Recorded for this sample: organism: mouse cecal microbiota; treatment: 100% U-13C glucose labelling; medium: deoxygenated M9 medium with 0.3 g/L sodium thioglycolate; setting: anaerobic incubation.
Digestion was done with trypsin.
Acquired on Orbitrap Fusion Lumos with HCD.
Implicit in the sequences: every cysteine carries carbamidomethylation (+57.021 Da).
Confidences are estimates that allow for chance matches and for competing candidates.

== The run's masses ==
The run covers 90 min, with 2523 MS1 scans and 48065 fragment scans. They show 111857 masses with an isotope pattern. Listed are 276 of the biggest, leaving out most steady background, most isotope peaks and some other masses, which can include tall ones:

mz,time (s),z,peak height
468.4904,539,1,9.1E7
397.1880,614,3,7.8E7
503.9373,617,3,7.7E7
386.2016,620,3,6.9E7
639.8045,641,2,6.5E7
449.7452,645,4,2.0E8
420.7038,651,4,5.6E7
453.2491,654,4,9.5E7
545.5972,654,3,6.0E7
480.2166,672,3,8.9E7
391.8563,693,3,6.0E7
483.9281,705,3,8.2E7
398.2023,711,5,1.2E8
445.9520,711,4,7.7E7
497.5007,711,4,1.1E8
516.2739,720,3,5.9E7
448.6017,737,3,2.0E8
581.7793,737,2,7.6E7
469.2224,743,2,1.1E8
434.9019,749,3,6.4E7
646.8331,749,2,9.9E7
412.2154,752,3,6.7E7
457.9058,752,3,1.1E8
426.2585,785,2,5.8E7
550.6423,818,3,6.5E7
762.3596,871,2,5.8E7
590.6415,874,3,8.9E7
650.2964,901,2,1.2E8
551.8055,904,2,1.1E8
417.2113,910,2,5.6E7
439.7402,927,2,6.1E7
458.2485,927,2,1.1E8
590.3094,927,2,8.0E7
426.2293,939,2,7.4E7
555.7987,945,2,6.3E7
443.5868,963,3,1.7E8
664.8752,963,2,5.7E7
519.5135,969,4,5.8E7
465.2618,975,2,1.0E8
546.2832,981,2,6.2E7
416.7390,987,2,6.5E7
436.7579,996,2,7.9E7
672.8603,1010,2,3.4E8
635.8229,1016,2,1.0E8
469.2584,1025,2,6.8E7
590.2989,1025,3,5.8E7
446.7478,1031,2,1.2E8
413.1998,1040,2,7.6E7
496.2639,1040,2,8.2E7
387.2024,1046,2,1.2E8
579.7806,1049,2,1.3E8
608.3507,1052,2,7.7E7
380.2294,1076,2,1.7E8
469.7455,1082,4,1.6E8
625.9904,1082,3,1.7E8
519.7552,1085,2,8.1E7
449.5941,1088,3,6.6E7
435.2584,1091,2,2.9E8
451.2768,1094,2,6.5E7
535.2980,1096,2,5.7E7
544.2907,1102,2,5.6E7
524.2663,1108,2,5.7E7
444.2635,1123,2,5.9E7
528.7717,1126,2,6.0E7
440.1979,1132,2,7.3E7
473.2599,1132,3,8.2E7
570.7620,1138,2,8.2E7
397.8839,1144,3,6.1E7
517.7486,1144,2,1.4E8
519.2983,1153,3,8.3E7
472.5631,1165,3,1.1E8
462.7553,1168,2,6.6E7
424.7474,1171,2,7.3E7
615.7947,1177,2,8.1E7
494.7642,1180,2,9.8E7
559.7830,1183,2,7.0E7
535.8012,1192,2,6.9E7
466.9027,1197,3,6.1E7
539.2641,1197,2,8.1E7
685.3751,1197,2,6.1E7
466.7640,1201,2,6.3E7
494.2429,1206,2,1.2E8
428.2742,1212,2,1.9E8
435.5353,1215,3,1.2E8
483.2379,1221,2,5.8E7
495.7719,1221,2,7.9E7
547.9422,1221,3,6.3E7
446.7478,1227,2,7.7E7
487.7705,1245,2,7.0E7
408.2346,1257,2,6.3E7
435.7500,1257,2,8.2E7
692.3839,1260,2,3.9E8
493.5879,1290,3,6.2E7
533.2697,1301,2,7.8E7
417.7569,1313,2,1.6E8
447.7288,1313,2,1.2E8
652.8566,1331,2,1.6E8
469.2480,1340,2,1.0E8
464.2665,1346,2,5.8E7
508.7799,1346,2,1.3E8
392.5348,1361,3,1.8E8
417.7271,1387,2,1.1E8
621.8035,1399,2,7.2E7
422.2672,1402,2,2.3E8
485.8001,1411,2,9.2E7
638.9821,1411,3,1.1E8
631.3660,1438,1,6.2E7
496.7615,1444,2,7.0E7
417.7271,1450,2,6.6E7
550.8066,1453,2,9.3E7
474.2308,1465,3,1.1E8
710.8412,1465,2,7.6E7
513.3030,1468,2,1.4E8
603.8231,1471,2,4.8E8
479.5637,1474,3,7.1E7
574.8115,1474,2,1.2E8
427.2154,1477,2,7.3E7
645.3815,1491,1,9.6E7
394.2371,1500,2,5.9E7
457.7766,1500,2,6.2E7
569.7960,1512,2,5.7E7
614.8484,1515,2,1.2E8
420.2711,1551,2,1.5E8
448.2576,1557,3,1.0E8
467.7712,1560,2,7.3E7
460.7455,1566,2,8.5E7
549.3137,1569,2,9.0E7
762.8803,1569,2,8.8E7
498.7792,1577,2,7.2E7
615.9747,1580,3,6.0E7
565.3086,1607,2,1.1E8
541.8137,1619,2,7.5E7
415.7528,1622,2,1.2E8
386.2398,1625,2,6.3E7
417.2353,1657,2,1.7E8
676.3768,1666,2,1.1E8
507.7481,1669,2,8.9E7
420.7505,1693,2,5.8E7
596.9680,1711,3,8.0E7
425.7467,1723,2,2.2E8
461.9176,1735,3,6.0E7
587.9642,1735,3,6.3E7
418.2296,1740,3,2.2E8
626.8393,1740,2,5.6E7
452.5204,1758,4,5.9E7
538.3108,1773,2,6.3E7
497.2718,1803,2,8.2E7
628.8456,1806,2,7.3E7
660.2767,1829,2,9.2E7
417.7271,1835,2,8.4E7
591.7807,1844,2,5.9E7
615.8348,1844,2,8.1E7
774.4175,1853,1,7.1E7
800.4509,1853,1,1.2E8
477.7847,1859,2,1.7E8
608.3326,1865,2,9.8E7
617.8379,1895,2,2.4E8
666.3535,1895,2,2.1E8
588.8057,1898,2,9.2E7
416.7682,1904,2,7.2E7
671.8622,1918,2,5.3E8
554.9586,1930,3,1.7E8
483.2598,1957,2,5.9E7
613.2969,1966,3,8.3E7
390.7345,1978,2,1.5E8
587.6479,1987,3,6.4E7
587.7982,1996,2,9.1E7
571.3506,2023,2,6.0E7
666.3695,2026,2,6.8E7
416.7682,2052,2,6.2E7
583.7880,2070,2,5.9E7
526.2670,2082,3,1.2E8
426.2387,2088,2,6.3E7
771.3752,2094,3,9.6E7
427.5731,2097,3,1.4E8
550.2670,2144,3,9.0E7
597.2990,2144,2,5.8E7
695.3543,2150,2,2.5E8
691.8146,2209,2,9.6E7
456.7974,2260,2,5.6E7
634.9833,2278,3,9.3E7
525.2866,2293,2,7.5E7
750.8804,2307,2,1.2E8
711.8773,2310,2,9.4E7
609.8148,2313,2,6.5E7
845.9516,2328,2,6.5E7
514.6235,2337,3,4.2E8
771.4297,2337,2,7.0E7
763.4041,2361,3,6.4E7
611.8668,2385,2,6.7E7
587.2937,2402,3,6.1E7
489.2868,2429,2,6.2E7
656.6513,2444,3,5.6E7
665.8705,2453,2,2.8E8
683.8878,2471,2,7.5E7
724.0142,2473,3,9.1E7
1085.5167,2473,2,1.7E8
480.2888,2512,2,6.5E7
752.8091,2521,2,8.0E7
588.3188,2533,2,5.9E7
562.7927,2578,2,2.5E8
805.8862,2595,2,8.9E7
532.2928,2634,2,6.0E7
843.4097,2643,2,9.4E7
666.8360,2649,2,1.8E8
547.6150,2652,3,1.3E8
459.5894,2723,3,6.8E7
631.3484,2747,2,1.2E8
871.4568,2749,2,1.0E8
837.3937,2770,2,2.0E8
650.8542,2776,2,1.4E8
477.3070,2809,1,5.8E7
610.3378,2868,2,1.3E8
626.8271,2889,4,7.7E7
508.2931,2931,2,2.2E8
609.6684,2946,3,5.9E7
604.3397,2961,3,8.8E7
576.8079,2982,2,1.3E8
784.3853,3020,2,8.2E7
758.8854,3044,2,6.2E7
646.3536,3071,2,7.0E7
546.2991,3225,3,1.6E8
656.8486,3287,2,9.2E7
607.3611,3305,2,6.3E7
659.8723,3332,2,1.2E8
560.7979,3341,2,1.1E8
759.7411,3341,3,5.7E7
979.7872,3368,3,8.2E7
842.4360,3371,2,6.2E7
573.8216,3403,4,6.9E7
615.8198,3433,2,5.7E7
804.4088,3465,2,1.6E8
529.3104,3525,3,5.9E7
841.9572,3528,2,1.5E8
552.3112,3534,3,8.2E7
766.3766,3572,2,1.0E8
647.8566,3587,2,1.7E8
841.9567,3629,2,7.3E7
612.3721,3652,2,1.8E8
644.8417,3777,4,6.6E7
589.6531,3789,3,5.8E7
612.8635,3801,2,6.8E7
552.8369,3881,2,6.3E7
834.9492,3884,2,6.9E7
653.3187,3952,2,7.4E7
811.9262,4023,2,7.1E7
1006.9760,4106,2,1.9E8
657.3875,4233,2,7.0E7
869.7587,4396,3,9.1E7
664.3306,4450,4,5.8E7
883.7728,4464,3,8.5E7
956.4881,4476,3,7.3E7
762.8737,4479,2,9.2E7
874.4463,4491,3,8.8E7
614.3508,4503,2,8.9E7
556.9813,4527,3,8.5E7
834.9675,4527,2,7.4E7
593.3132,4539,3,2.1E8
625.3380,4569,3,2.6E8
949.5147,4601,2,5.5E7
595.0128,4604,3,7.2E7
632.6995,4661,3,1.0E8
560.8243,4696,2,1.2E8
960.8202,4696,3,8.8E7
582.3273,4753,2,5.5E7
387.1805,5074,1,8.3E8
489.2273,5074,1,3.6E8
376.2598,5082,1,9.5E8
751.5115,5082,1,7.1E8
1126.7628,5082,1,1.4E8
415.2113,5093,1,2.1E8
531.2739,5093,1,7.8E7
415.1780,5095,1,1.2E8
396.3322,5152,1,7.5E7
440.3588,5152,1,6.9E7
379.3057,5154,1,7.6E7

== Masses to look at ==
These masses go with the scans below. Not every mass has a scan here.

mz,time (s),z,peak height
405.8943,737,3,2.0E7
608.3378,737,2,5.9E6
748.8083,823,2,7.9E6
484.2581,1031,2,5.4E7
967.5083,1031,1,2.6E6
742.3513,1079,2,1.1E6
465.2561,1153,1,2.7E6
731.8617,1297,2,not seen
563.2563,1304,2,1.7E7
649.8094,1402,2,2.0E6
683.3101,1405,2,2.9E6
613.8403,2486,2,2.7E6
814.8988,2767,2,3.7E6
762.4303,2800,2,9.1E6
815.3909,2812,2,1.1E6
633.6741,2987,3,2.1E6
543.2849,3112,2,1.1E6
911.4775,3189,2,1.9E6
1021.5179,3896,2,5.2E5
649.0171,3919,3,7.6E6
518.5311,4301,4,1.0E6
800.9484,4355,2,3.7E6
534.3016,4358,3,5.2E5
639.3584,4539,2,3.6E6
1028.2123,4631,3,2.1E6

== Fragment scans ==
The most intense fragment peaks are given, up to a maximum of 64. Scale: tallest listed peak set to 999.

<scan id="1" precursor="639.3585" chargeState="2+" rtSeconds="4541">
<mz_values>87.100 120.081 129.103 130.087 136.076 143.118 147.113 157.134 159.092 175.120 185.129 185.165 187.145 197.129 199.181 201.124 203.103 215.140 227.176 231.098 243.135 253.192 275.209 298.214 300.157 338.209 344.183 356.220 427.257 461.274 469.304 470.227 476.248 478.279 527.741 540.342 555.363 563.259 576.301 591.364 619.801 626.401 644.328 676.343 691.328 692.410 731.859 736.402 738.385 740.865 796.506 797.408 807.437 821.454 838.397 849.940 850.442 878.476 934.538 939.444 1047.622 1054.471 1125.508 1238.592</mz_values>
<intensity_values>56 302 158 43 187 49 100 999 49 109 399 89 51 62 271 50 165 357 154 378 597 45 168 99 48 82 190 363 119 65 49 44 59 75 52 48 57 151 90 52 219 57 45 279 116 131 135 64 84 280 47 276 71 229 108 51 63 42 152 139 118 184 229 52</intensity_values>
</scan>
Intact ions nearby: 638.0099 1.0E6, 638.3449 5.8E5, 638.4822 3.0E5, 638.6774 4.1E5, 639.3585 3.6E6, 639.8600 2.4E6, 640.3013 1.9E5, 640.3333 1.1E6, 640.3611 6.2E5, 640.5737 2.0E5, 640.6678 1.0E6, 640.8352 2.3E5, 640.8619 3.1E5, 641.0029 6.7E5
Fragment matches: y1 +R = 175.120; y4 +FGV = 478.279; y5 +I = 591.364; y6 +T = 692.410; y7 +E = 821.454; y8 +L = 934.538; y9 +L = 1047.622; b2 +TE = 231.098; b3 +L = 344.183; a2 = 203.103; immonium F = 120.081
Best candidate: TELLETIFGVR (0.99)

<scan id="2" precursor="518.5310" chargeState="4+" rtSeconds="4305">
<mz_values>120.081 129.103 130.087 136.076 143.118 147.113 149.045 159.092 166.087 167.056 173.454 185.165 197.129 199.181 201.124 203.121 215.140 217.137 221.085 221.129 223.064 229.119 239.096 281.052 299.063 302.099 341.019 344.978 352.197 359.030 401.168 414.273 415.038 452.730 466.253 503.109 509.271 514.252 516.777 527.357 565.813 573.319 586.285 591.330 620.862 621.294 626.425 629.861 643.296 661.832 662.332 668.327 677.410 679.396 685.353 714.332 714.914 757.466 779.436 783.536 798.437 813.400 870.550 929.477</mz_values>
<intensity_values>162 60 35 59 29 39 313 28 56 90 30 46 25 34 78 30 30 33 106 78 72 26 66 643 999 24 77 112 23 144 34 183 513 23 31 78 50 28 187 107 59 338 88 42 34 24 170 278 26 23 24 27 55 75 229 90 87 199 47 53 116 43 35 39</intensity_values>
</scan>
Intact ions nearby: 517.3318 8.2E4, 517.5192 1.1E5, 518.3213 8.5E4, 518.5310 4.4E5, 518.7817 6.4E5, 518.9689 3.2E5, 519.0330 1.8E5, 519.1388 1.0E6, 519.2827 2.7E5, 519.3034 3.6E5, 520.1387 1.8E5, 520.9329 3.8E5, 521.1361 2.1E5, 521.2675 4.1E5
Fragment matches: y1 +K = 147.113; y5 2+ = 352.197; y7 2+ +LD = 466.253; y8 2+ +T = 516.777; y9 2+ +L = 573.319; y10 2+ +I = 629.861; y11 2+ +V = 679.396; y12 2+ +A = 714.914; y13 2+ +E = 779.436; b4 = 401.168; b5 +I = 514.252; b6 +E = 643.296; b7 +A = 714.332; b8 +V = 813.400; y1-NH3 = 130.087; a2 = 129.103; internal-GDE = 302.099
Best candidate: VGDEIEAVILTLDRDERK (0.99)

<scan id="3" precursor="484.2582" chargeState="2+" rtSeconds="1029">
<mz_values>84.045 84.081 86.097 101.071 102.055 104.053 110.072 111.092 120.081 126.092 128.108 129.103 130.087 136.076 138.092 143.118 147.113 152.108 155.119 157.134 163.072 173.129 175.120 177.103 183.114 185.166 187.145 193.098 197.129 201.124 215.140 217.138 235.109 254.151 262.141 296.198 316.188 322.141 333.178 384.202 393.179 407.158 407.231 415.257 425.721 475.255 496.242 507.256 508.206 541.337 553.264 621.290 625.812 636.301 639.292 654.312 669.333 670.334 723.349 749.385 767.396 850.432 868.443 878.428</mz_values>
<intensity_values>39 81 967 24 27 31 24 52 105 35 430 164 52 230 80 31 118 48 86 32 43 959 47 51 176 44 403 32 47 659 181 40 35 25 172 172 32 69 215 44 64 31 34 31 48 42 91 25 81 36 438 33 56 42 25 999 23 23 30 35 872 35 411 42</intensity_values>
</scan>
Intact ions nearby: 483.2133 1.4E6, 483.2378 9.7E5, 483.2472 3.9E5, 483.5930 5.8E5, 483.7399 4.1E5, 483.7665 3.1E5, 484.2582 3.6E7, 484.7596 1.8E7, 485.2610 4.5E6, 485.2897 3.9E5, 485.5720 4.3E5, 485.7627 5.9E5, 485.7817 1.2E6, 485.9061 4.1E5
Fragment matches: y1 +K = 147.113; y2 +D = 262.141; y3 +A = 333.178; y4 +Y = 496.242; y5 +G = 553.264; y6 +T = 654.312; y7 +I = 767.396; y7 2+ = 384.202; y8 +T = 868.443; b2 +VT = 201.124; b4 +IT = 415.257; y1-H2O = 129.103; y1-NH3 = 130.087; y6-H2O = 636.301; y7-H2O = 749.385; y8-H2O = 850.432; y8-H2O 2+ = 425.721; b2-H2O = 183.114; b3-H2O = 296.198; a2 = 173.129; precursor-H2O 2+ = 475.255; internal-TI-CO = 187.145; internal-TI-H2O = 197.129; internal-TI = 215.140; internal-YA = 235.109; internal-TIT = 316.188; internal-TGY = 322.141; internal-TGYA = 393.179; internal-GYAD = 407.158; immonium K-NH3 = 84.081; immonium L/I = 86.097; immonium Y = 136.076
Best candidate: VTITGYADK (0.99)

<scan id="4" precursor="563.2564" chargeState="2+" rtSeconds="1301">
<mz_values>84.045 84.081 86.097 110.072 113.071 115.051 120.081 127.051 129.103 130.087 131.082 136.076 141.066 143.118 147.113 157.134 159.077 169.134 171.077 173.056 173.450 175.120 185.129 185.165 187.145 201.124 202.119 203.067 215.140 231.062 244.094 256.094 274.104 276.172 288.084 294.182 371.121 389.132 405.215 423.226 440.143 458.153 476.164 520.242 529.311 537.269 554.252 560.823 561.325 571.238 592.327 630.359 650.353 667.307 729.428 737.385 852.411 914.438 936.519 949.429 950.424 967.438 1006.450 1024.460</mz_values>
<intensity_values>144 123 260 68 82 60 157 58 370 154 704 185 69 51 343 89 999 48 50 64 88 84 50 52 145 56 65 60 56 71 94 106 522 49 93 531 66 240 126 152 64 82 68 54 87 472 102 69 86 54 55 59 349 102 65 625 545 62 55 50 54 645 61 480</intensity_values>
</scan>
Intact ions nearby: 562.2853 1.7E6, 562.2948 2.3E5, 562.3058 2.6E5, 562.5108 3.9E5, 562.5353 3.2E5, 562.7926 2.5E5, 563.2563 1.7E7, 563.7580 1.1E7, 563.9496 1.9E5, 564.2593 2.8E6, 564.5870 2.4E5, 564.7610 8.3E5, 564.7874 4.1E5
Fragment matches: y1 +K = 147.113; y2 +F = 294.182; y3 +E = 423.226; y4 +N = 537.269; y5 +L = 650.353; y6 +S = 737.385; y7 +D = 852.411; y8 +D = 967.438; y9 +G = 1024.460; b2 +TG = 159.077; b3 +D = 274.104; b4 +D = 389.132; b5 +S = 476.164; y1-H2O = 129.103; y1-NH3 = 130.087; y2-H2O = 276.172; y3-H2O = 405.215; y4-NH3 = 520.242; y8-H2O = 949.429; y9-H2O = 1006.450; b2-H2O = 141.066; b3-H2O = 256.094; b4-H2O = 371.121; b5-H2O = 458.153; b6-H2O = 571.238; a2 = 131.082; precursor-H2O 2+ = 554.252; internal-GD = 173.056; internal-SL = 201.124; internal-DS = 203.067; internal-DD = 231.062; internal-NE = 244.094; internal-GDD = 288.084; immonium E-H2O = 84.045; immonium K-NH3 = 84.081; immonium L/I = 86.097; immonium F = 120.081; y8-H2O isotope = 950.424
Best candidate: TGDDSLNEFK (0.99)

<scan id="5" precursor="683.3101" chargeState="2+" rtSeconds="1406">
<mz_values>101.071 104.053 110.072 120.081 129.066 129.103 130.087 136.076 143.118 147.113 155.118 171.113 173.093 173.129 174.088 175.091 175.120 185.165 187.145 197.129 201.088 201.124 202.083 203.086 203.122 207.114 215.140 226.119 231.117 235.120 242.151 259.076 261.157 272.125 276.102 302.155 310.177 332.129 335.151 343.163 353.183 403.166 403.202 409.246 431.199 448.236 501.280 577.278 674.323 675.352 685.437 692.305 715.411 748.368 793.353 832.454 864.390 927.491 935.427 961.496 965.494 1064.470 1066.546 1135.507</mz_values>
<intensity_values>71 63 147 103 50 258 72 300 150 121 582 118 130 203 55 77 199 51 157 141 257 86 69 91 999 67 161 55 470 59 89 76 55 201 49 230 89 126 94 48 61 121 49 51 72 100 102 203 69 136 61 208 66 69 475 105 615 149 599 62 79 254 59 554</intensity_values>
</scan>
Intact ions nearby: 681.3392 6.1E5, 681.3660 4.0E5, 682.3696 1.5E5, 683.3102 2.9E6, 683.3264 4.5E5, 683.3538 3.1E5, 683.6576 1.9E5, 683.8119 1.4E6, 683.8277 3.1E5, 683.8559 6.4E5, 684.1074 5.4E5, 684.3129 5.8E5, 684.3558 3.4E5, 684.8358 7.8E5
Fragment matches: nothing assigned
Best candidate: no confident match

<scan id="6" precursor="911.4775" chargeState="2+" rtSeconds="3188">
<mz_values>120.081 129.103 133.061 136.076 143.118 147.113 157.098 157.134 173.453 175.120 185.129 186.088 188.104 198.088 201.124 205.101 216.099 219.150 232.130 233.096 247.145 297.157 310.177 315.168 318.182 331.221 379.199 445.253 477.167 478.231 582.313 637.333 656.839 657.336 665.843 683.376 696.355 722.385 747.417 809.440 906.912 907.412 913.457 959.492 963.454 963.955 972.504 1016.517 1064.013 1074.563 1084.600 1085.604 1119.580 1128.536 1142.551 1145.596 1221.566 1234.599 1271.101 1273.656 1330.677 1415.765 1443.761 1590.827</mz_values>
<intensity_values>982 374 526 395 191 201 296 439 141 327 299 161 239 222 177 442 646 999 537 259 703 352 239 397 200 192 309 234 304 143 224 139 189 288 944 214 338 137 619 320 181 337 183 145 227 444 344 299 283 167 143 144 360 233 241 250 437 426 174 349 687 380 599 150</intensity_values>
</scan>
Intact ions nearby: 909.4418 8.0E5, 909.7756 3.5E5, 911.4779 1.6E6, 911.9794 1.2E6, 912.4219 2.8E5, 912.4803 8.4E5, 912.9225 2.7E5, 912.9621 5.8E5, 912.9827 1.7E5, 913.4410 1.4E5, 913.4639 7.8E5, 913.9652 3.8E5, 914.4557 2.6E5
Fragment matches: y1 +N = 133.061; y2 +V = 232.130; y3 +F = 379.199; b2 +NT = 216.099; b3 +V = 315.168; b4 +Y = 478.231; b6 +LR = 747.417; b9 +PET = 1074.563; b10 +A = 1145.596; b11 +Q = 1273.656; b11 2+ = 637.333; b12 +G = 1330.677; b12 2+ = 665.843; b13 +I = 1443.761; b13 2+ = 722.385; b14 +F = 1590.827; b2-H2O = 198.088; b3-H2O = 297.157; b12-H2O 2+ = 656.839; b12-NH3 2+ = 657.336; a2 = 188.104; a13 = 1415.765; internal-QG = 186.088; internal-TV = 201.124; internal-FV-CO = 219.150; internal-FV = 247.145; internal-GIF = 318.182; immonium F = 120.081; immonium Y = 136.076
Best candidate: NTVYLRPETAQGIFVN (0.99)

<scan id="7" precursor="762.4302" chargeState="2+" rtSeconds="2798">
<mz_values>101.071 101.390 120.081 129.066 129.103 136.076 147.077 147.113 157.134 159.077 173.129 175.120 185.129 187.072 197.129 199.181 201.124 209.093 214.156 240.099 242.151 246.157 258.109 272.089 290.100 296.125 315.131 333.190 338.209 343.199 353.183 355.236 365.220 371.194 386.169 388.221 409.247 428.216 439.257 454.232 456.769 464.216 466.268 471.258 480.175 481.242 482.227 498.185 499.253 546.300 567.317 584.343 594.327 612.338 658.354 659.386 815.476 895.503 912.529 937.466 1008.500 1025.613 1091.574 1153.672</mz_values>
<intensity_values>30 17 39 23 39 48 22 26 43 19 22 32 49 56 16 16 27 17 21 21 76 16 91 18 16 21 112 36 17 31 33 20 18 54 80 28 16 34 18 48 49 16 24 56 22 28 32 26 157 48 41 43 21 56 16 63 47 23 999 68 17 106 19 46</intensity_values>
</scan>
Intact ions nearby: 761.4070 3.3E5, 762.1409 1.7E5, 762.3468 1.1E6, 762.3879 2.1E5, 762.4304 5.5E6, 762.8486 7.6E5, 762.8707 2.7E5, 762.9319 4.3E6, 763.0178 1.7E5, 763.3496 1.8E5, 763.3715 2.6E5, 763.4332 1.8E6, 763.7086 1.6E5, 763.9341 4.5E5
Fragment matches: y1 +R = 175.120; y2 +A = 246.157; y3 +S = 333.190; y5 +NV = 546.300; y6 +L = 659.386; y8 +GV = 815.476; y9 +P = 912.529; y9 2+ = 456.769; y10 +L = 1025.613; y11 +Q = 1153.672; b2 +IA = 185.129; b3 +G = 242.151; b4 +E = 371.194; b5 +Q = 499.253; b6 +L = 612.338; y9-NH3 = 895.503; b4-H2O = 353.183; b5-H2O = 481.242; b5-NH3 = 482.227; b6-H2O = 594.327; a2 = 157.134; a3 = 214.156; a4 = 343.199; a5 = 471.258; a6 = 584.343; internal-AG = 129.066; internal-SA = 159.077; internal-GE = 187.072; internal-EQ-H2O = 240.099; internal-EQ = 258.109; internal-GEQ = 315.131; internal-AGEQ = 386.169; internal-GEQL = 428.216; immonium Q = 101.071
Best candidate: IAGEQLPGVLNVSAR (0.75); alternatively none of these (0.25)

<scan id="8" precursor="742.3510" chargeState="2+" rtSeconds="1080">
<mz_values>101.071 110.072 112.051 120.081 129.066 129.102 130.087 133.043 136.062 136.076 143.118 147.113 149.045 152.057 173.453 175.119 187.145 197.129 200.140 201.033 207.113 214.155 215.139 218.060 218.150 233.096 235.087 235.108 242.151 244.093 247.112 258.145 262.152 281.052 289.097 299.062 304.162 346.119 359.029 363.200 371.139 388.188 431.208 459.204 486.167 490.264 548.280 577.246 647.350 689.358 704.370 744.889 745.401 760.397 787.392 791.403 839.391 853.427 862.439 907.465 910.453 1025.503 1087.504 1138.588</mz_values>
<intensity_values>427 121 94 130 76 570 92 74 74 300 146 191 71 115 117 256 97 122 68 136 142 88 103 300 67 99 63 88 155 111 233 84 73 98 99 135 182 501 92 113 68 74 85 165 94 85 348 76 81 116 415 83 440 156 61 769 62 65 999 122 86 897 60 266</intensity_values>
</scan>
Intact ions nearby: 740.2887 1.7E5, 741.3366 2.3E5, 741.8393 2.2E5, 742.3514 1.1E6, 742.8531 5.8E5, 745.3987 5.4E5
Fragment matches: y1 +R = 175.119; y2 +S = 262.152; y3 +T = 363.200; y5 +GQ = 548.280; y6 +V = 647.350; y7 +G = 704.370; y8 +S = 791.403; y9 +A = 862.439; y10 +Y = 1025.503; y11 +L = 1138.588; b2 +GC = 218.060; b3 +Q = 346.119; b4 +L = 459.204; a4 = 431.208; internal-YA-CO = 207.113; internal-QL-CO = 214.155; internal-YA = 235.108; internal-QL = 242.151; internal-CQ = 289.097; immonium Q = 101.071; immonium C(cam) = 133.043; immonium Y = 136.076
Best candidate: GCQLYASGVGQTSR (0.99)

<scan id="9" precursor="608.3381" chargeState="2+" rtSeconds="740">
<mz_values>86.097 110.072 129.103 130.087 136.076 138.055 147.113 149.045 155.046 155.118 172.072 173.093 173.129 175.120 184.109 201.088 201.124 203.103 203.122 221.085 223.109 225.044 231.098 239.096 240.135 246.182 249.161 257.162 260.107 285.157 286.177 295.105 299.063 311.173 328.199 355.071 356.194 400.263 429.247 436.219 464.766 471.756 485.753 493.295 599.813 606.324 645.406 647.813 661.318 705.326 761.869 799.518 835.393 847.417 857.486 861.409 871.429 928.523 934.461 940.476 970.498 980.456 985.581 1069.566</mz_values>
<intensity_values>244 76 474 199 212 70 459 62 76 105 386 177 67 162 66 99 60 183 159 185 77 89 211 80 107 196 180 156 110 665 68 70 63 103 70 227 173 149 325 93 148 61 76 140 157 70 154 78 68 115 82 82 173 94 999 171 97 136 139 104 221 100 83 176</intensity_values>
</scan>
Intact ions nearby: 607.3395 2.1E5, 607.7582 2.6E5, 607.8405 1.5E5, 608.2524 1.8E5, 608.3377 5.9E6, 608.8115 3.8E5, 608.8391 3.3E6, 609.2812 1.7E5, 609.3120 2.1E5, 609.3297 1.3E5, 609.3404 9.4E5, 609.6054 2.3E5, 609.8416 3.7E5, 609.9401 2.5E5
Fragment matches: y1 +K = 147.113; y2 +V = 246.182; y7 = 799.518; y7 2+ = 400.263; y9 +AD = 985.581; y9 2+ = 493.295; b2 +TE = 231.098; b8 = 871.429; b8 2+ = 436.219; b9 +V = 970.498; b9 2+ = 485.753; b10 +V = 1069.566; y1-H2O = 129.103; y1-NH3 = 130.087; a2 = 203.103; internal-GQV = 285.157; immonium L/I = 86.097
Best candidate: TEADLRGQVVK (0.99)

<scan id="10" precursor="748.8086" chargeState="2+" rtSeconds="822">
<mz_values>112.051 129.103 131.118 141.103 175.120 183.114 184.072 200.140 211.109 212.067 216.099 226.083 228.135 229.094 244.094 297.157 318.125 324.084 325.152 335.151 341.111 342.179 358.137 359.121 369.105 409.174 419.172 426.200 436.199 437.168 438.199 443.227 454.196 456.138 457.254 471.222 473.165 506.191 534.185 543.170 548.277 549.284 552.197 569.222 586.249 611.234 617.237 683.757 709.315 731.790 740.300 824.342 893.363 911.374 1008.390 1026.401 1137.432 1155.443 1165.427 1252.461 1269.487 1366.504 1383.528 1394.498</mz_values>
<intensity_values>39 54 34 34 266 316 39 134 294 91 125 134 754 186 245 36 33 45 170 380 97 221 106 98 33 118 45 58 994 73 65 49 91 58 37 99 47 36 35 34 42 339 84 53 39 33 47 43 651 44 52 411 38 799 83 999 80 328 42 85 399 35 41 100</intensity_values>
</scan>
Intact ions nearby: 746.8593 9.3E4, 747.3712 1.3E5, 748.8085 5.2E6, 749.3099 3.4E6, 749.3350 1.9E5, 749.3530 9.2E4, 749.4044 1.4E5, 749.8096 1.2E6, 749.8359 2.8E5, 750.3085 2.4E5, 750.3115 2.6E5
Fragment matches: y1 +R = 175.120; y2 +C = 335.151; y3 +T = 436.199; y4 +I = 549.284; y5 +C = 709.315; y6 +D = 824.342; y7 +S = 911.374; y8 +D = 1026.401; y9 +E = 1155.443; y10 +N = 1269.487; y11 +N = 1383.528; b2 +LN = 228.135; b3 +N = 342.179; b4 +E = 471.222; b5 +D = 586.249; y2-NH3 = 318.125; y3-NH3 = 419.172; y7-H2O = 893.363; y8-H2O = 1008.390; y9-H2O = 1137.432; y10-NH3 = 1252.461; y11-NH3 = 1366.504; y11-NH3 2+ = 683.757; b2-NH3 = 211.109; b3-NH3 = 325.152; b4-NH3 = 454.196; b5-NH3 = 569.222; a2 = 200.140; a4 = 443.227; precursor-NH3 2+ = 740.300; internal-NE-CO = 216.099; internal-NE-H2O = 226.083; internal-NN = 229.094; internal-NE = 244.094; internal-NED-H2O = 341.111; internal-NNE = 358.137; internal-NED = 359.121; internal-NNED = 473.165
Best candidate: LNNEDSDCITCR (0.99)

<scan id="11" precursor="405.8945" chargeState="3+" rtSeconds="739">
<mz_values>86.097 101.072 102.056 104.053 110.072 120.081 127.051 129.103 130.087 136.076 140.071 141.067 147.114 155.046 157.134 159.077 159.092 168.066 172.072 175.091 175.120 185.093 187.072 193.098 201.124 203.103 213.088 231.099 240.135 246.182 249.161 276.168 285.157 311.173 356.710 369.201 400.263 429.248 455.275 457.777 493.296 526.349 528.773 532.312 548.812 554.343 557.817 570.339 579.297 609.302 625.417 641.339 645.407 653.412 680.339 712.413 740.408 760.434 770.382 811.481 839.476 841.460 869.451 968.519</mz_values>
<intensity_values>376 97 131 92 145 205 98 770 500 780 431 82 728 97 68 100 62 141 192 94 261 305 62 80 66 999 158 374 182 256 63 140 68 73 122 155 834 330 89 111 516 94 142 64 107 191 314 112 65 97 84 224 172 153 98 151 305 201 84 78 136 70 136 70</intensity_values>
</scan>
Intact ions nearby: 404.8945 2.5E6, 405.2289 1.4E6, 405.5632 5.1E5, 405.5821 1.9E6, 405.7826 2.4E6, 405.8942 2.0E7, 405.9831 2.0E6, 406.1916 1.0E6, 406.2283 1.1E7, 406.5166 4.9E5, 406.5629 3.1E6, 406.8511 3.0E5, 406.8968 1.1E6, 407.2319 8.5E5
Same neutral mass as scan 9, at another charge and at about the same time. Recurring here: that scan's b2, y1, y2, y7 2+ and y9 2+.
Fragment matches: y1 +K = 147.114; y2 +V = 246.182; y7 2+ = 400.263; y8 2+ +D = 457.777; y9 2+ +A = 493.296; y10 2+ +E = 557.817; b2 +TE = 231.099; y1-H2O = 129.103; y1-NH3 = 130.087; y10-H2O 2+ = 548.812; b2-H2O = 213.088; a2 = 203.103; internal-GQV = 285.157; internal-LRGQ = 455.275; immonium L/I = 86.097; immonium Q = 101.072; immonium E = 102.056
Best candidate: TEADLRGQVVK (0.99)

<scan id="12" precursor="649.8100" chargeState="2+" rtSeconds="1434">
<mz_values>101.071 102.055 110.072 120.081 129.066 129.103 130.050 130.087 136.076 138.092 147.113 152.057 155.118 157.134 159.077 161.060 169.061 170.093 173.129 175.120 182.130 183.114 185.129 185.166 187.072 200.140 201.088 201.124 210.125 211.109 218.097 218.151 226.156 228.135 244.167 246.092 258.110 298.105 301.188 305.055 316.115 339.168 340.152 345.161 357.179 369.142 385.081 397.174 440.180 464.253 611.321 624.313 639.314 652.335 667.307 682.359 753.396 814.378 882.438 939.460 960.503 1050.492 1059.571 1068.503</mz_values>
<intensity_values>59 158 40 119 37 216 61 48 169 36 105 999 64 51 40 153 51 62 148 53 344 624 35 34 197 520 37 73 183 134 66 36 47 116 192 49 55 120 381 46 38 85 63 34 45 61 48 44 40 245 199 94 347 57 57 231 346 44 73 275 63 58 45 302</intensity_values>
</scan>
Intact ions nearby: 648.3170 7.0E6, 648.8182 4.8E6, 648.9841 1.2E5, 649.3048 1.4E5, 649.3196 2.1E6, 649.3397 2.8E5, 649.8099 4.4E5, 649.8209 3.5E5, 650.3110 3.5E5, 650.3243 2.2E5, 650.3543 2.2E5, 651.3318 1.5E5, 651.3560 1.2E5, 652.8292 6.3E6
Fragment matches: y1 +R = 175.120; y6 = 624.313; immonium E = 102.055; immonium F = 120.081; immonium Y = 136.076
Best candidate: FGGEGNIYASAGR (0.60); alternatively none of these (0.40)
Likely interfering peptide: QVEGEAAFYGPK/2 at m/z 648.32, with y1 = 147.113; b2 = 228.135; y2 = 244.167; y3 = 301.188; b3 = 357.179; y4 = 464.253; y5 = 611.321; y6 = 682.359; y7 = 753.396; y8 = 882.438; y9 = 939.460; y10 = 1068.503

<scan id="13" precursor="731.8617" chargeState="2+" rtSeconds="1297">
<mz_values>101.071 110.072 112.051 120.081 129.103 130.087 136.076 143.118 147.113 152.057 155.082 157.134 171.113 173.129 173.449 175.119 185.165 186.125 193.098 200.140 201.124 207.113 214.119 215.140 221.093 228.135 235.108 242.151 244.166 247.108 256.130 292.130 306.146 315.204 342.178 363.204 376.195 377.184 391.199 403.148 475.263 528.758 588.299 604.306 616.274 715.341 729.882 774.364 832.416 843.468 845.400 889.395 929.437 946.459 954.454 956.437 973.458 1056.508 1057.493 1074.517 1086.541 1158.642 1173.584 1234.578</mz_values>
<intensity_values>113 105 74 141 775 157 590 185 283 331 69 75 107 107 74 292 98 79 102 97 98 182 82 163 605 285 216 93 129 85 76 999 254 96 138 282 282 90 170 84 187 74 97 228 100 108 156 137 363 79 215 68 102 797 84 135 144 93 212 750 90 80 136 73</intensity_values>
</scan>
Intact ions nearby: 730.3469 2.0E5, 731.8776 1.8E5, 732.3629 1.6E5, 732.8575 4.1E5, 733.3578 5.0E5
Fragment matches: y1 +K = 147.113; y2 +P = 244.166; y3 +A = 315.204; y6 +TGD = 588.299; y8 +AD = 774.364; y9 +A = 845.400; y10 +Q = 973.458; y11 +L = 1086.541; b2 +YA = 235.108; b3 +A = 306.146; b4 +A = 377.184; y1-H2O = 129.103; y1-NH3 = 130.087; y10-NH3 = 956.437; a2 = 207.113; internal-AAA = 214.119; immonium Q = 101.071; immonium Y = 136.076
Best candidate: YAAALQAADTGDAPK (0.99)

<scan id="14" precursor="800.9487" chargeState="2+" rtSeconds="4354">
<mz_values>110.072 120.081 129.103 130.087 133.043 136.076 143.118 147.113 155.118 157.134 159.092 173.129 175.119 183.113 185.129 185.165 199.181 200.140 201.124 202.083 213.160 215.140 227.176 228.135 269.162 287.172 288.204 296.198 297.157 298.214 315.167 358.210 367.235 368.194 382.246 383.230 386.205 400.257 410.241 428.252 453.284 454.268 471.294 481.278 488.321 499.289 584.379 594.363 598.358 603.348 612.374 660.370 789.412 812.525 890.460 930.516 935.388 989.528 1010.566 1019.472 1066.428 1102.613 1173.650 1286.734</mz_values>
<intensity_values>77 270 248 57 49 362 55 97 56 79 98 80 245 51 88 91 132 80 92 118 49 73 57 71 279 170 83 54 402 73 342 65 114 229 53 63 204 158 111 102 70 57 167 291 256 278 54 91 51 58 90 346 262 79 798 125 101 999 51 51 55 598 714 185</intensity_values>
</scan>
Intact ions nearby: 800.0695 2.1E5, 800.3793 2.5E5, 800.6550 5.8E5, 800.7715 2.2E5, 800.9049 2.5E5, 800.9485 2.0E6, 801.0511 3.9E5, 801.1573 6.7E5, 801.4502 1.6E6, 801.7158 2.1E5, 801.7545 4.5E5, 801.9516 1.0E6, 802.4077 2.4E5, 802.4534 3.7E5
Fragment matches: y1 +R = 175.119; y2 +I = 288.204; y4 +TV = 488.321; y5 +D = 603.348; y6 +G = 660.370; y7 +E = 789.412; y8 +T = 890.460; y9 +V = 989.528; y10 +I = 1102.613; y11 +A = 1173.650; y12 +I = 1286.734; b3 +GGS = 202.083; b4 +I = 315.167; b5 +I = 428.252; b6 +A = 499.289; b7 +I = 612.374; y4-NH3 = 471.294; b4-H2O = 297.157; b5-H2O = 410.241; b6-H2O = 481.278; b7-H2O = 594.363; a4 = 287.172; a5 = 400.257; a7 = 584.379; internal-IA-CO = 157.134; internal-SI-CO = 173.129; internal-SI-H2O = 183.113; internal-IA = 185.129; internal-IV-CO = 185.165; internal-II-CO = 199.181; internal-SI = 201.124; internal-IV = 213.160; internal-II = 227.176; internal-IIA = 298.214
Best candidate: GGSIIAIVTEGDTVIR (0.99)

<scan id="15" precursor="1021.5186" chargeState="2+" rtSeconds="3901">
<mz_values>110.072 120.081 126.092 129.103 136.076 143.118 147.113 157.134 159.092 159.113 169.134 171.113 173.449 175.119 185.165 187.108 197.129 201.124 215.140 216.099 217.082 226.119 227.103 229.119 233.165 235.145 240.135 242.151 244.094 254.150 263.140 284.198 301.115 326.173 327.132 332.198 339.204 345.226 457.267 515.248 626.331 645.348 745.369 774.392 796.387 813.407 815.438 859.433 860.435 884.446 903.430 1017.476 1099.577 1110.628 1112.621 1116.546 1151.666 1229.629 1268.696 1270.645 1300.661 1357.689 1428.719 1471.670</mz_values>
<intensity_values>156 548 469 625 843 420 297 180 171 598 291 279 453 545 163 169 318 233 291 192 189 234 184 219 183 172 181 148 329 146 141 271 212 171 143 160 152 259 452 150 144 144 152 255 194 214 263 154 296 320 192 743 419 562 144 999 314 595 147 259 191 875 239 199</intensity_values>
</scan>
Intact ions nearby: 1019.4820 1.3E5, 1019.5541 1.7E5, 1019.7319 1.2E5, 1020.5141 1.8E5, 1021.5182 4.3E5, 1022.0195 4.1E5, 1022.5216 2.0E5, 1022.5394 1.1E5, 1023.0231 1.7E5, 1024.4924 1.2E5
Fragment matches: y1 +R = 175.119; y3 +GL = 345.226; y5 +NW = 645.348; y6 +E = 774.392; y7 +E = 903.430; y8 +N = 1017.476; y9 +V = 1116.546; y10 +I = 1229.629; y11 +A = 1300.661; y12 +G = 1357.689; y13 +A = 1428.719; b2 +AV = 171.113; b3 +I = 284.198; b9 = 813.407; b9-NH3 = 796.387; a2 = 143.118; internal-GAI = 242.151; internal-DNA = 301.115; immonium W = 159.092
Best candidate: AVITDNAGAIVNEENWGLR (0.99)

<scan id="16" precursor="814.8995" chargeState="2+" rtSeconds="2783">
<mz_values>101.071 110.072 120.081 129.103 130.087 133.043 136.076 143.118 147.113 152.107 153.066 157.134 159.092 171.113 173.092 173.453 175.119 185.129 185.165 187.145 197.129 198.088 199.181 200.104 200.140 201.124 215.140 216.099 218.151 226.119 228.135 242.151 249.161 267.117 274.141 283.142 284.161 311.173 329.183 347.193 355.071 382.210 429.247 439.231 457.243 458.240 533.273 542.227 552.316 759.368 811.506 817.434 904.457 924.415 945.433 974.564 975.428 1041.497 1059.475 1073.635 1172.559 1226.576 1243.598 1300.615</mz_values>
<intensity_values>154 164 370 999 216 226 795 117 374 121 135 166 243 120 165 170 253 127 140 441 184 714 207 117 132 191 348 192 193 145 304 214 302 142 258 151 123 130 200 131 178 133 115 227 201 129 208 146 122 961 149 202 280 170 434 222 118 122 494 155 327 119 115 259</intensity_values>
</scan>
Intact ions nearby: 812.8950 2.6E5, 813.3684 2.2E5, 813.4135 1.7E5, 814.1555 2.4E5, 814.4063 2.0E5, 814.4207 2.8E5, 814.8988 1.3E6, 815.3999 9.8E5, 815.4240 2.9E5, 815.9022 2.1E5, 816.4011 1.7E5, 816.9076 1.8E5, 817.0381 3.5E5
Fragment matches: y1 +K = 147.113; y2 +A = 218.151; y3 +E = 347.193; y4 +W = 533.273; y6 +PE = 759.368; y8 +GE = 945.433; y9 +N = 1059.475; y10 +L = 1172.559; y11 +A = 1243.598; y12 +G = 1300.615; b3 +GSA = 216.099; b4 +L = 329.183; b6 +GA = 457.243; y1-H2O = 129.103; y1-NH3 = 130.087; y2-H2O = 200.140; y2-NH3 = 201.124; y11-NH3 = 1226.576; b3-H2O = 198.088; b4-H2O = 311.173; b6-H2O = 439.231; b7-H2O = 552.316; a6 = 429.247; internal-ALG = 242.151; internal-EPEW = 542.227; immonium W = 159.092
Best candidate: GSALGALNGEPEWEAK (0.99)

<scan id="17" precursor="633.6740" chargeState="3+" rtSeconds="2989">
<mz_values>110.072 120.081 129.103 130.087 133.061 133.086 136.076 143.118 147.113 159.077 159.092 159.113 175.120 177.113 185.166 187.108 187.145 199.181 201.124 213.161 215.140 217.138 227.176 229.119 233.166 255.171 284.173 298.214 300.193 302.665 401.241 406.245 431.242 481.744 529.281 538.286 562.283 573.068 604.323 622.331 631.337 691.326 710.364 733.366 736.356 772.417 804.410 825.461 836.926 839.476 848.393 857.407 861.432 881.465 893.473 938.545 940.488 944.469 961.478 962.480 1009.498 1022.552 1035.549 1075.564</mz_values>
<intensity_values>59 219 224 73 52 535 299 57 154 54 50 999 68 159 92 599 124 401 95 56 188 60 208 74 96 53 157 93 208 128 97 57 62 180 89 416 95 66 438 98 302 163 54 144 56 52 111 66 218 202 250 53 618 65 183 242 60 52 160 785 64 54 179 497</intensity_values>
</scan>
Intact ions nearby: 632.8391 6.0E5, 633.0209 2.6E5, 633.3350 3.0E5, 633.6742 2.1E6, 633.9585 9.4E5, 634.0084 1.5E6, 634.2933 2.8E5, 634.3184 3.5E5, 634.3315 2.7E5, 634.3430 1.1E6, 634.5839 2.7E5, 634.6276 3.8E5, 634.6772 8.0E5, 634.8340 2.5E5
Fragment matches: y1 +R = 175.120; y5 = 604.323; y5 2+ = 302.665; y6 +E = 733.366; y7 +D = 848.393; y8 +L = 961.478; y15 2+ = 836.926; y16 2+ +L = 893.473; b2 +IL = 227.176; b8 = 839.476; b9 +V = 938.545; a2 = 199.181; immonium F = 120.081
Best candidate: ILGNRDGLVLDEPANFR (0.99)

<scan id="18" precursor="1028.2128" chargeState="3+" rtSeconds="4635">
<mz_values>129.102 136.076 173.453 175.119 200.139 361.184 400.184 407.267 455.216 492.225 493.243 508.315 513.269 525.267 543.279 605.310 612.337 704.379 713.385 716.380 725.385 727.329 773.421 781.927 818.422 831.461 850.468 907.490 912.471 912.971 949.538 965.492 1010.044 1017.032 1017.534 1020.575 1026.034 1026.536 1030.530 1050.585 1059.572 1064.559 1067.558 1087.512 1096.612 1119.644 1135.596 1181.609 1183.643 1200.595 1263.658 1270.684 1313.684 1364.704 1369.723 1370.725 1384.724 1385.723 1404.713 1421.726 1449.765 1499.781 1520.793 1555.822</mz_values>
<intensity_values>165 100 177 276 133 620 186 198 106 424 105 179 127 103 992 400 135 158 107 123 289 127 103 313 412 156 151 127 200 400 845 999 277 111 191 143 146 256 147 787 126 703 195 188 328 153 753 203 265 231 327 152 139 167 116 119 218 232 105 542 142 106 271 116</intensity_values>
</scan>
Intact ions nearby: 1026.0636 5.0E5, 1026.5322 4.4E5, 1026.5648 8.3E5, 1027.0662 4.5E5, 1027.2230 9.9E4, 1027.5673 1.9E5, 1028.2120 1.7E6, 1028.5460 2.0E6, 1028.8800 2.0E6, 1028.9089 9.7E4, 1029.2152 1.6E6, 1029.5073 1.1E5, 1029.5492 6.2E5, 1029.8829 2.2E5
Fragment matches: y1 +R = 175.119; y3 +GE = 361.184; y4 +M = 492.225; y5 +L = 605.310; y6 +V = 704.379; y7 +N = 818.422; y8 +F = 965.492; y9 +V = 1064.559; y10 +A = 1135.596; y11 +Q = 1263.658; y12 +T = 1364.704; y13 +G = 1421.726; y14 +V = 1520.793; y19 2+ = 1017.032; y20 2+ +T = 1067.558; y24 2+ = 1270.684; b5 = 543.279; b8 +PPL = 850.468; b9 +V = 949.538; b10 +T = 1050.585; b14 = 1449.765; b14 2+ = 725.385; b15 2+ +I = 781.927; b16 2+ +V = 831.461; b20 2+ = 1010.044; b21 2+ +V = 1059.572; b5-H2O = 525.267; b14-H2O 2+ = 716.380; b15-NH3 2+ = 773.421; internal-PSSQ = 400.184; internal-PPLV = 407.267; internal-PPLVT = 508.315; internal-PSSQI = 513.269; internal-PSSQIV = 612.337; y19 2+ isotope = 1017.534
Best candidate: KDLGEPPLVTPSSQIVGTQAVFNVLMGER (0.99)

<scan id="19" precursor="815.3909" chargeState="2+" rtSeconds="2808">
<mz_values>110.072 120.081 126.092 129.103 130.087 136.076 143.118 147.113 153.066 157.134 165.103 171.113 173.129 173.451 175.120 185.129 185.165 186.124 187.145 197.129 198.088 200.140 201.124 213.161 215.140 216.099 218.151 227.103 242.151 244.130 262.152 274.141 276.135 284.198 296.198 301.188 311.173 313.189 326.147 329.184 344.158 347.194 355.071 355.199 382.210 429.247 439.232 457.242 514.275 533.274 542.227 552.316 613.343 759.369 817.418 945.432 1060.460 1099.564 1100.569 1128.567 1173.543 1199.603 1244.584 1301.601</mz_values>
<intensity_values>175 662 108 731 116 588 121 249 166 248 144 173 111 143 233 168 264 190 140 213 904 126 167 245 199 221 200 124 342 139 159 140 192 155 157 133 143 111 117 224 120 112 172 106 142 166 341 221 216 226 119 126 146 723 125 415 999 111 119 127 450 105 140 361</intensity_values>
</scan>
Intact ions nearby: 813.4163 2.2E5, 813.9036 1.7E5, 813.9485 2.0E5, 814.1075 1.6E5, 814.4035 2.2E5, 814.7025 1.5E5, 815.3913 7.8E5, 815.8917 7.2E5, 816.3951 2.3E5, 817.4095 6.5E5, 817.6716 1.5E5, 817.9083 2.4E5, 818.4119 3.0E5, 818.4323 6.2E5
Against scan 16, this peptide measures about 0.98 Da heavier. The peaks in common include scan 16's b4, b6, y1, y2, y3, y4, y6 and y8. Shifted by that mass: scan 16's y9 to 1060.460, y10 to 1173.543, y11 to 1244.584, y12 to 1301.601.
Fragment matches: y1 +K = 147.113; y2 +A = 218.151; y3 +E = 347.194; y4 +W = 533.274; y6 +PE = 759.369; y8 +GE = 945.432; y9 +N(+0.98) = 1060.460; y10 +L = 1173.543; y11 +A = 1244.584; y12 +G = 1301.601; b3 +GSA = 216.099; b4 +L = 329.184; b6 +GA = 457.242; y1-H2O = 129.103; y1-NH3 = 130.087; y2-H2O = 200.140; y2-NH3 = 201.124; b3-H2O = 198.088; b4-H2O = 311.173; b6-H2O = 439.232; b7-H2O = 552.316; a4 = 301.188; a6 = 429.247; internal-LG-CO = 143.118; internal-AL-CO = 157.134; internal-LG = 171.113; internal-AL = 185.129; internal-EP = 227.103; internal-ALG = 242.151; internal-ALGA = 313.189; internal-EPEW = 542.227
Best candidate: GSALGALN(+0.98)GEPEWEAK (0.99)

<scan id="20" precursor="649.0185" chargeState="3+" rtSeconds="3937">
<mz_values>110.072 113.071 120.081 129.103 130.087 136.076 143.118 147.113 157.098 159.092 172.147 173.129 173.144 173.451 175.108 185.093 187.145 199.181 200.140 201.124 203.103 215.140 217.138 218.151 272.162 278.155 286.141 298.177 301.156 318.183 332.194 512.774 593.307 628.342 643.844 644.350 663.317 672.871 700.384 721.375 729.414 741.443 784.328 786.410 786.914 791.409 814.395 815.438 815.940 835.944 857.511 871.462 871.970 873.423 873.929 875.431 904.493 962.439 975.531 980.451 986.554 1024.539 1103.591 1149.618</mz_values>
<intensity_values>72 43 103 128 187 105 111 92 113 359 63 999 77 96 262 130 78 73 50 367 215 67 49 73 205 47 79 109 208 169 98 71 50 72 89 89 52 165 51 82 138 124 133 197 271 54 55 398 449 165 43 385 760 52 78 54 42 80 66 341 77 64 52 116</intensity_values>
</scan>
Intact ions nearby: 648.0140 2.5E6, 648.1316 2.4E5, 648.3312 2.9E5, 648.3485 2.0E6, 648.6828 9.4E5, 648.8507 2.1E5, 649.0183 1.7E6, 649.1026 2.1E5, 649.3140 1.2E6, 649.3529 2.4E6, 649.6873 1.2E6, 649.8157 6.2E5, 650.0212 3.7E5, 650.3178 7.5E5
Fragment matches: y1 +K = 147.113; y5 = 663.317; y6 +K = 791.409; y7 +L = 904.493; y8 +A = 975.531; y9 +Q = 1103.591; y12 2+ +GAL = 672.871; y13 2+ +L = 729.414; y15 2+ +GD = 815.438; y16 2+ +L = 871.970; b2 +TT = 203.103; b16 2+ = 835.944; y1-H2O = 129.103; y1-NH3 = 130.087; b2-H2O = 185.093; b3-H2O = 298.177; b11-NH3 = 1024.539; a2 = 175.108; internal-LGD = 286.141; y15 2+ isotope = 815.940
Best candidate: TTLGDLGALQALKEQMQK (0.99)
Likely interfering peptide: SLAVGDLHYEGLELINAK/3 at m/z 648.01, with b2 = 201.124; y2 = 218.151; b3 = 272.162; y3 = 332.194; y8 = 857.511; y9 = 986.554; y10 = 1149.618

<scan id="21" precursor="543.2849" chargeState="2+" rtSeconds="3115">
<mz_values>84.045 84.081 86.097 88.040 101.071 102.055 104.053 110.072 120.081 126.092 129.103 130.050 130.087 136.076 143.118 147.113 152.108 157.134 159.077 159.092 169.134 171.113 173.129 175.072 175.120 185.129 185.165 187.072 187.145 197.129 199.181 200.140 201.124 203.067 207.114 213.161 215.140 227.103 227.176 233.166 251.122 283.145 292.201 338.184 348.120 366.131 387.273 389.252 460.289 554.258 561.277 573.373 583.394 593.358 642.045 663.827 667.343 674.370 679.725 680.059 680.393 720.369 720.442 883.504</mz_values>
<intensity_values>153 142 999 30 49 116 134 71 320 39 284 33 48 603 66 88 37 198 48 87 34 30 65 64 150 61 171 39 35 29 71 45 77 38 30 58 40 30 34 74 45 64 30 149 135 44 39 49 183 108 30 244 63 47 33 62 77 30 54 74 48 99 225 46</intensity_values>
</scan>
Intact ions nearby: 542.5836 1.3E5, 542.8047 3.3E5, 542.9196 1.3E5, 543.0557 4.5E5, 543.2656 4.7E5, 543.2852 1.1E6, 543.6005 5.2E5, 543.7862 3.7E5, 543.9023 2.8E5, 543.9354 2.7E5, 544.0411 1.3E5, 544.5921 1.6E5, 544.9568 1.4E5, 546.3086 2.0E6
Fragment matches: y1 +R = 175.120; y3 +TI = 389.252; y4 +A = 460.289; y5 +L = 573.373; y6 +F = 720.442; y7 +Y = 883.504; b2 +DS = 203.067; b3 +Y = 366.131; b3-H2O = 348.120; a1 = 88.040; a2 = 175.072; internal-LA-CO = 157.134; internal-LA = 185.129; internal-TI-CO = 187.145; internal-TI-H2O = 197.129; internal-TI = 215.140; immonium L/I = 86.097; immonium F = 120.081; immonium Y = 136.076
Best candidate: DSYFLATIR (0.99)

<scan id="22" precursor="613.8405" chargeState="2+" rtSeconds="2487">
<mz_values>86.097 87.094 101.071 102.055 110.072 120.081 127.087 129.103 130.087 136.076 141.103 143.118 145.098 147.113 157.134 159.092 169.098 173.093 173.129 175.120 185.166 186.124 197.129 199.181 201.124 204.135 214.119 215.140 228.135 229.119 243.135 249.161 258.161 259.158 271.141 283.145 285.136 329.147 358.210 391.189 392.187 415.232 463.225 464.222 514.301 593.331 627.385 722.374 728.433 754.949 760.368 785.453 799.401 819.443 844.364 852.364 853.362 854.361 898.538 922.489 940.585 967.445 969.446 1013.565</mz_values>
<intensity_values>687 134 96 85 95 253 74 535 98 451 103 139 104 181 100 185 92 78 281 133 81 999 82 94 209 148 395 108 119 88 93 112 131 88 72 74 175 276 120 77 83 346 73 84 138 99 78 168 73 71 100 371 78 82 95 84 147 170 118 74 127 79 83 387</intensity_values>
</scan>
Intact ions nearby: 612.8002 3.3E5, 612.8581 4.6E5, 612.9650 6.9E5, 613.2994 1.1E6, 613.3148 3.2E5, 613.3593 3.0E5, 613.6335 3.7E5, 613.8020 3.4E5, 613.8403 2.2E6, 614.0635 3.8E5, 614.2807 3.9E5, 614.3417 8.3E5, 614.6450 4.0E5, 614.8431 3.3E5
Fragment matches: y1 +K = 147.113; y2 +G = 204.135; y4 +PG = 358.210; y5 +G = 415.232; y6 +V = 514.301; y7 +L = 627.385; y8 +T = 728.433; y9 +G = 785.453; y10 +L = 898.538; y11 +D = 1013.565; b2 +NV = 214.119; b3 +D = 329.147; y1-H2O = 129.103; y1-NH3 = 130.087; a2 = 186.124; internal-TL-H2O = 197.129; internal-DL-CO = 201.124; internal-TL = 215.140; internal-DL = 229.119; immonium L/I = 86.097
Best candidate: NVDLGTLVGPGGK (0.99)

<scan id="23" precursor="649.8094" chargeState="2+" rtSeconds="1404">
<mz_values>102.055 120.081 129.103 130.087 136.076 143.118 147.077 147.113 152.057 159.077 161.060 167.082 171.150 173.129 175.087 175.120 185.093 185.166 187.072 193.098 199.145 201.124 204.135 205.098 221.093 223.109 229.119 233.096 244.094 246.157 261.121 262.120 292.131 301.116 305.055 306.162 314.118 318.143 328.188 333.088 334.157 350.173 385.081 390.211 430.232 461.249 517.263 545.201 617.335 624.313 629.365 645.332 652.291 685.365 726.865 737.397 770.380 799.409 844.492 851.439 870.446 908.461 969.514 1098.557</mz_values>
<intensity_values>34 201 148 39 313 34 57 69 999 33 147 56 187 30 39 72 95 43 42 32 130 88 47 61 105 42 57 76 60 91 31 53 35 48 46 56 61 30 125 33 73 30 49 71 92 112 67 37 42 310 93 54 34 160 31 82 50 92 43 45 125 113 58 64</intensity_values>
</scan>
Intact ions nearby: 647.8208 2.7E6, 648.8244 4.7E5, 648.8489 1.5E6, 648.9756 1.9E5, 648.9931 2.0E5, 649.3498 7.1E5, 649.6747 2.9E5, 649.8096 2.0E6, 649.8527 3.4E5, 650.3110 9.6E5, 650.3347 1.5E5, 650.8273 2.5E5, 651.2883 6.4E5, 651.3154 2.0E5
Fragment matches: y1 +R = 175.120; y4 +SAG = 390.211; y5 +A = 461.249; y6 +Y = 624.313; y7 +I = 737.397; y8 +N = 851.439; y9 +G = 908.461; b2 +FG = 205.098; b3 +G = 262.120; b6-NH3 = 545.201; internal-GGE = 244.094; internal-EGN = 301.116; immonium E = 102.055; immonium F = 120.081; immonium Y = 136.076
Best candidate: FGGEGNIYASAGR (0.99)

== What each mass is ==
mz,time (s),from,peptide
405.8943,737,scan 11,TEADLRGQVVK
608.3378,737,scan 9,TEADLRGQVVK
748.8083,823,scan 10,LNNEDSDCITCR
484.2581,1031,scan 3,VTITGYADK
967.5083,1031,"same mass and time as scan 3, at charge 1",VTITGYADK
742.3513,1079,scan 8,GCQLYASGVGQTSR
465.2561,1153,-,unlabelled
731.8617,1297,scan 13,YAAALQAADTGDAPK
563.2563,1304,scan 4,TGDDSLNEFK
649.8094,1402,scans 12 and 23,FGGEGNIYASAGR
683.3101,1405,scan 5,unlabelled
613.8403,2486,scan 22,NVDLGTLVGPGGK
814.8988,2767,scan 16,GSALGALNGEPEWEAK
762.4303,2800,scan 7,IAGEQLPGVLNVSAR (uncertain)
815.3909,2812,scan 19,GSALGALN(+0.98)GEPEWEAK
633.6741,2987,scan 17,ILGNRDGLVLDEPANFR
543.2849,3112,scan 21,DSYFLATIR
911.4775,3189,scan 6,NTVYLRPETAQGIFVN
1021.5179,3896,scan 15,AVITDNAGAIVNEENWGLR
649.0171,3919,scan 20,TTLGDLGALQALKEQMQK
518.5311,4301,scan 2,VGDEIEAVILTLDRDERK
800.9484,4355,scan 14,GGSIIAIVTEGDTVIR
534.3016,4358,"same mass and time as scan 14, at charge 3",GGSIIAIVTEGDTVIR
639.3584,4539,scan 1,TELLETIFGVR
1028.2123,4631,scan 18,KDLGEPPLVTPSSQIVGTQAVFNVLMGER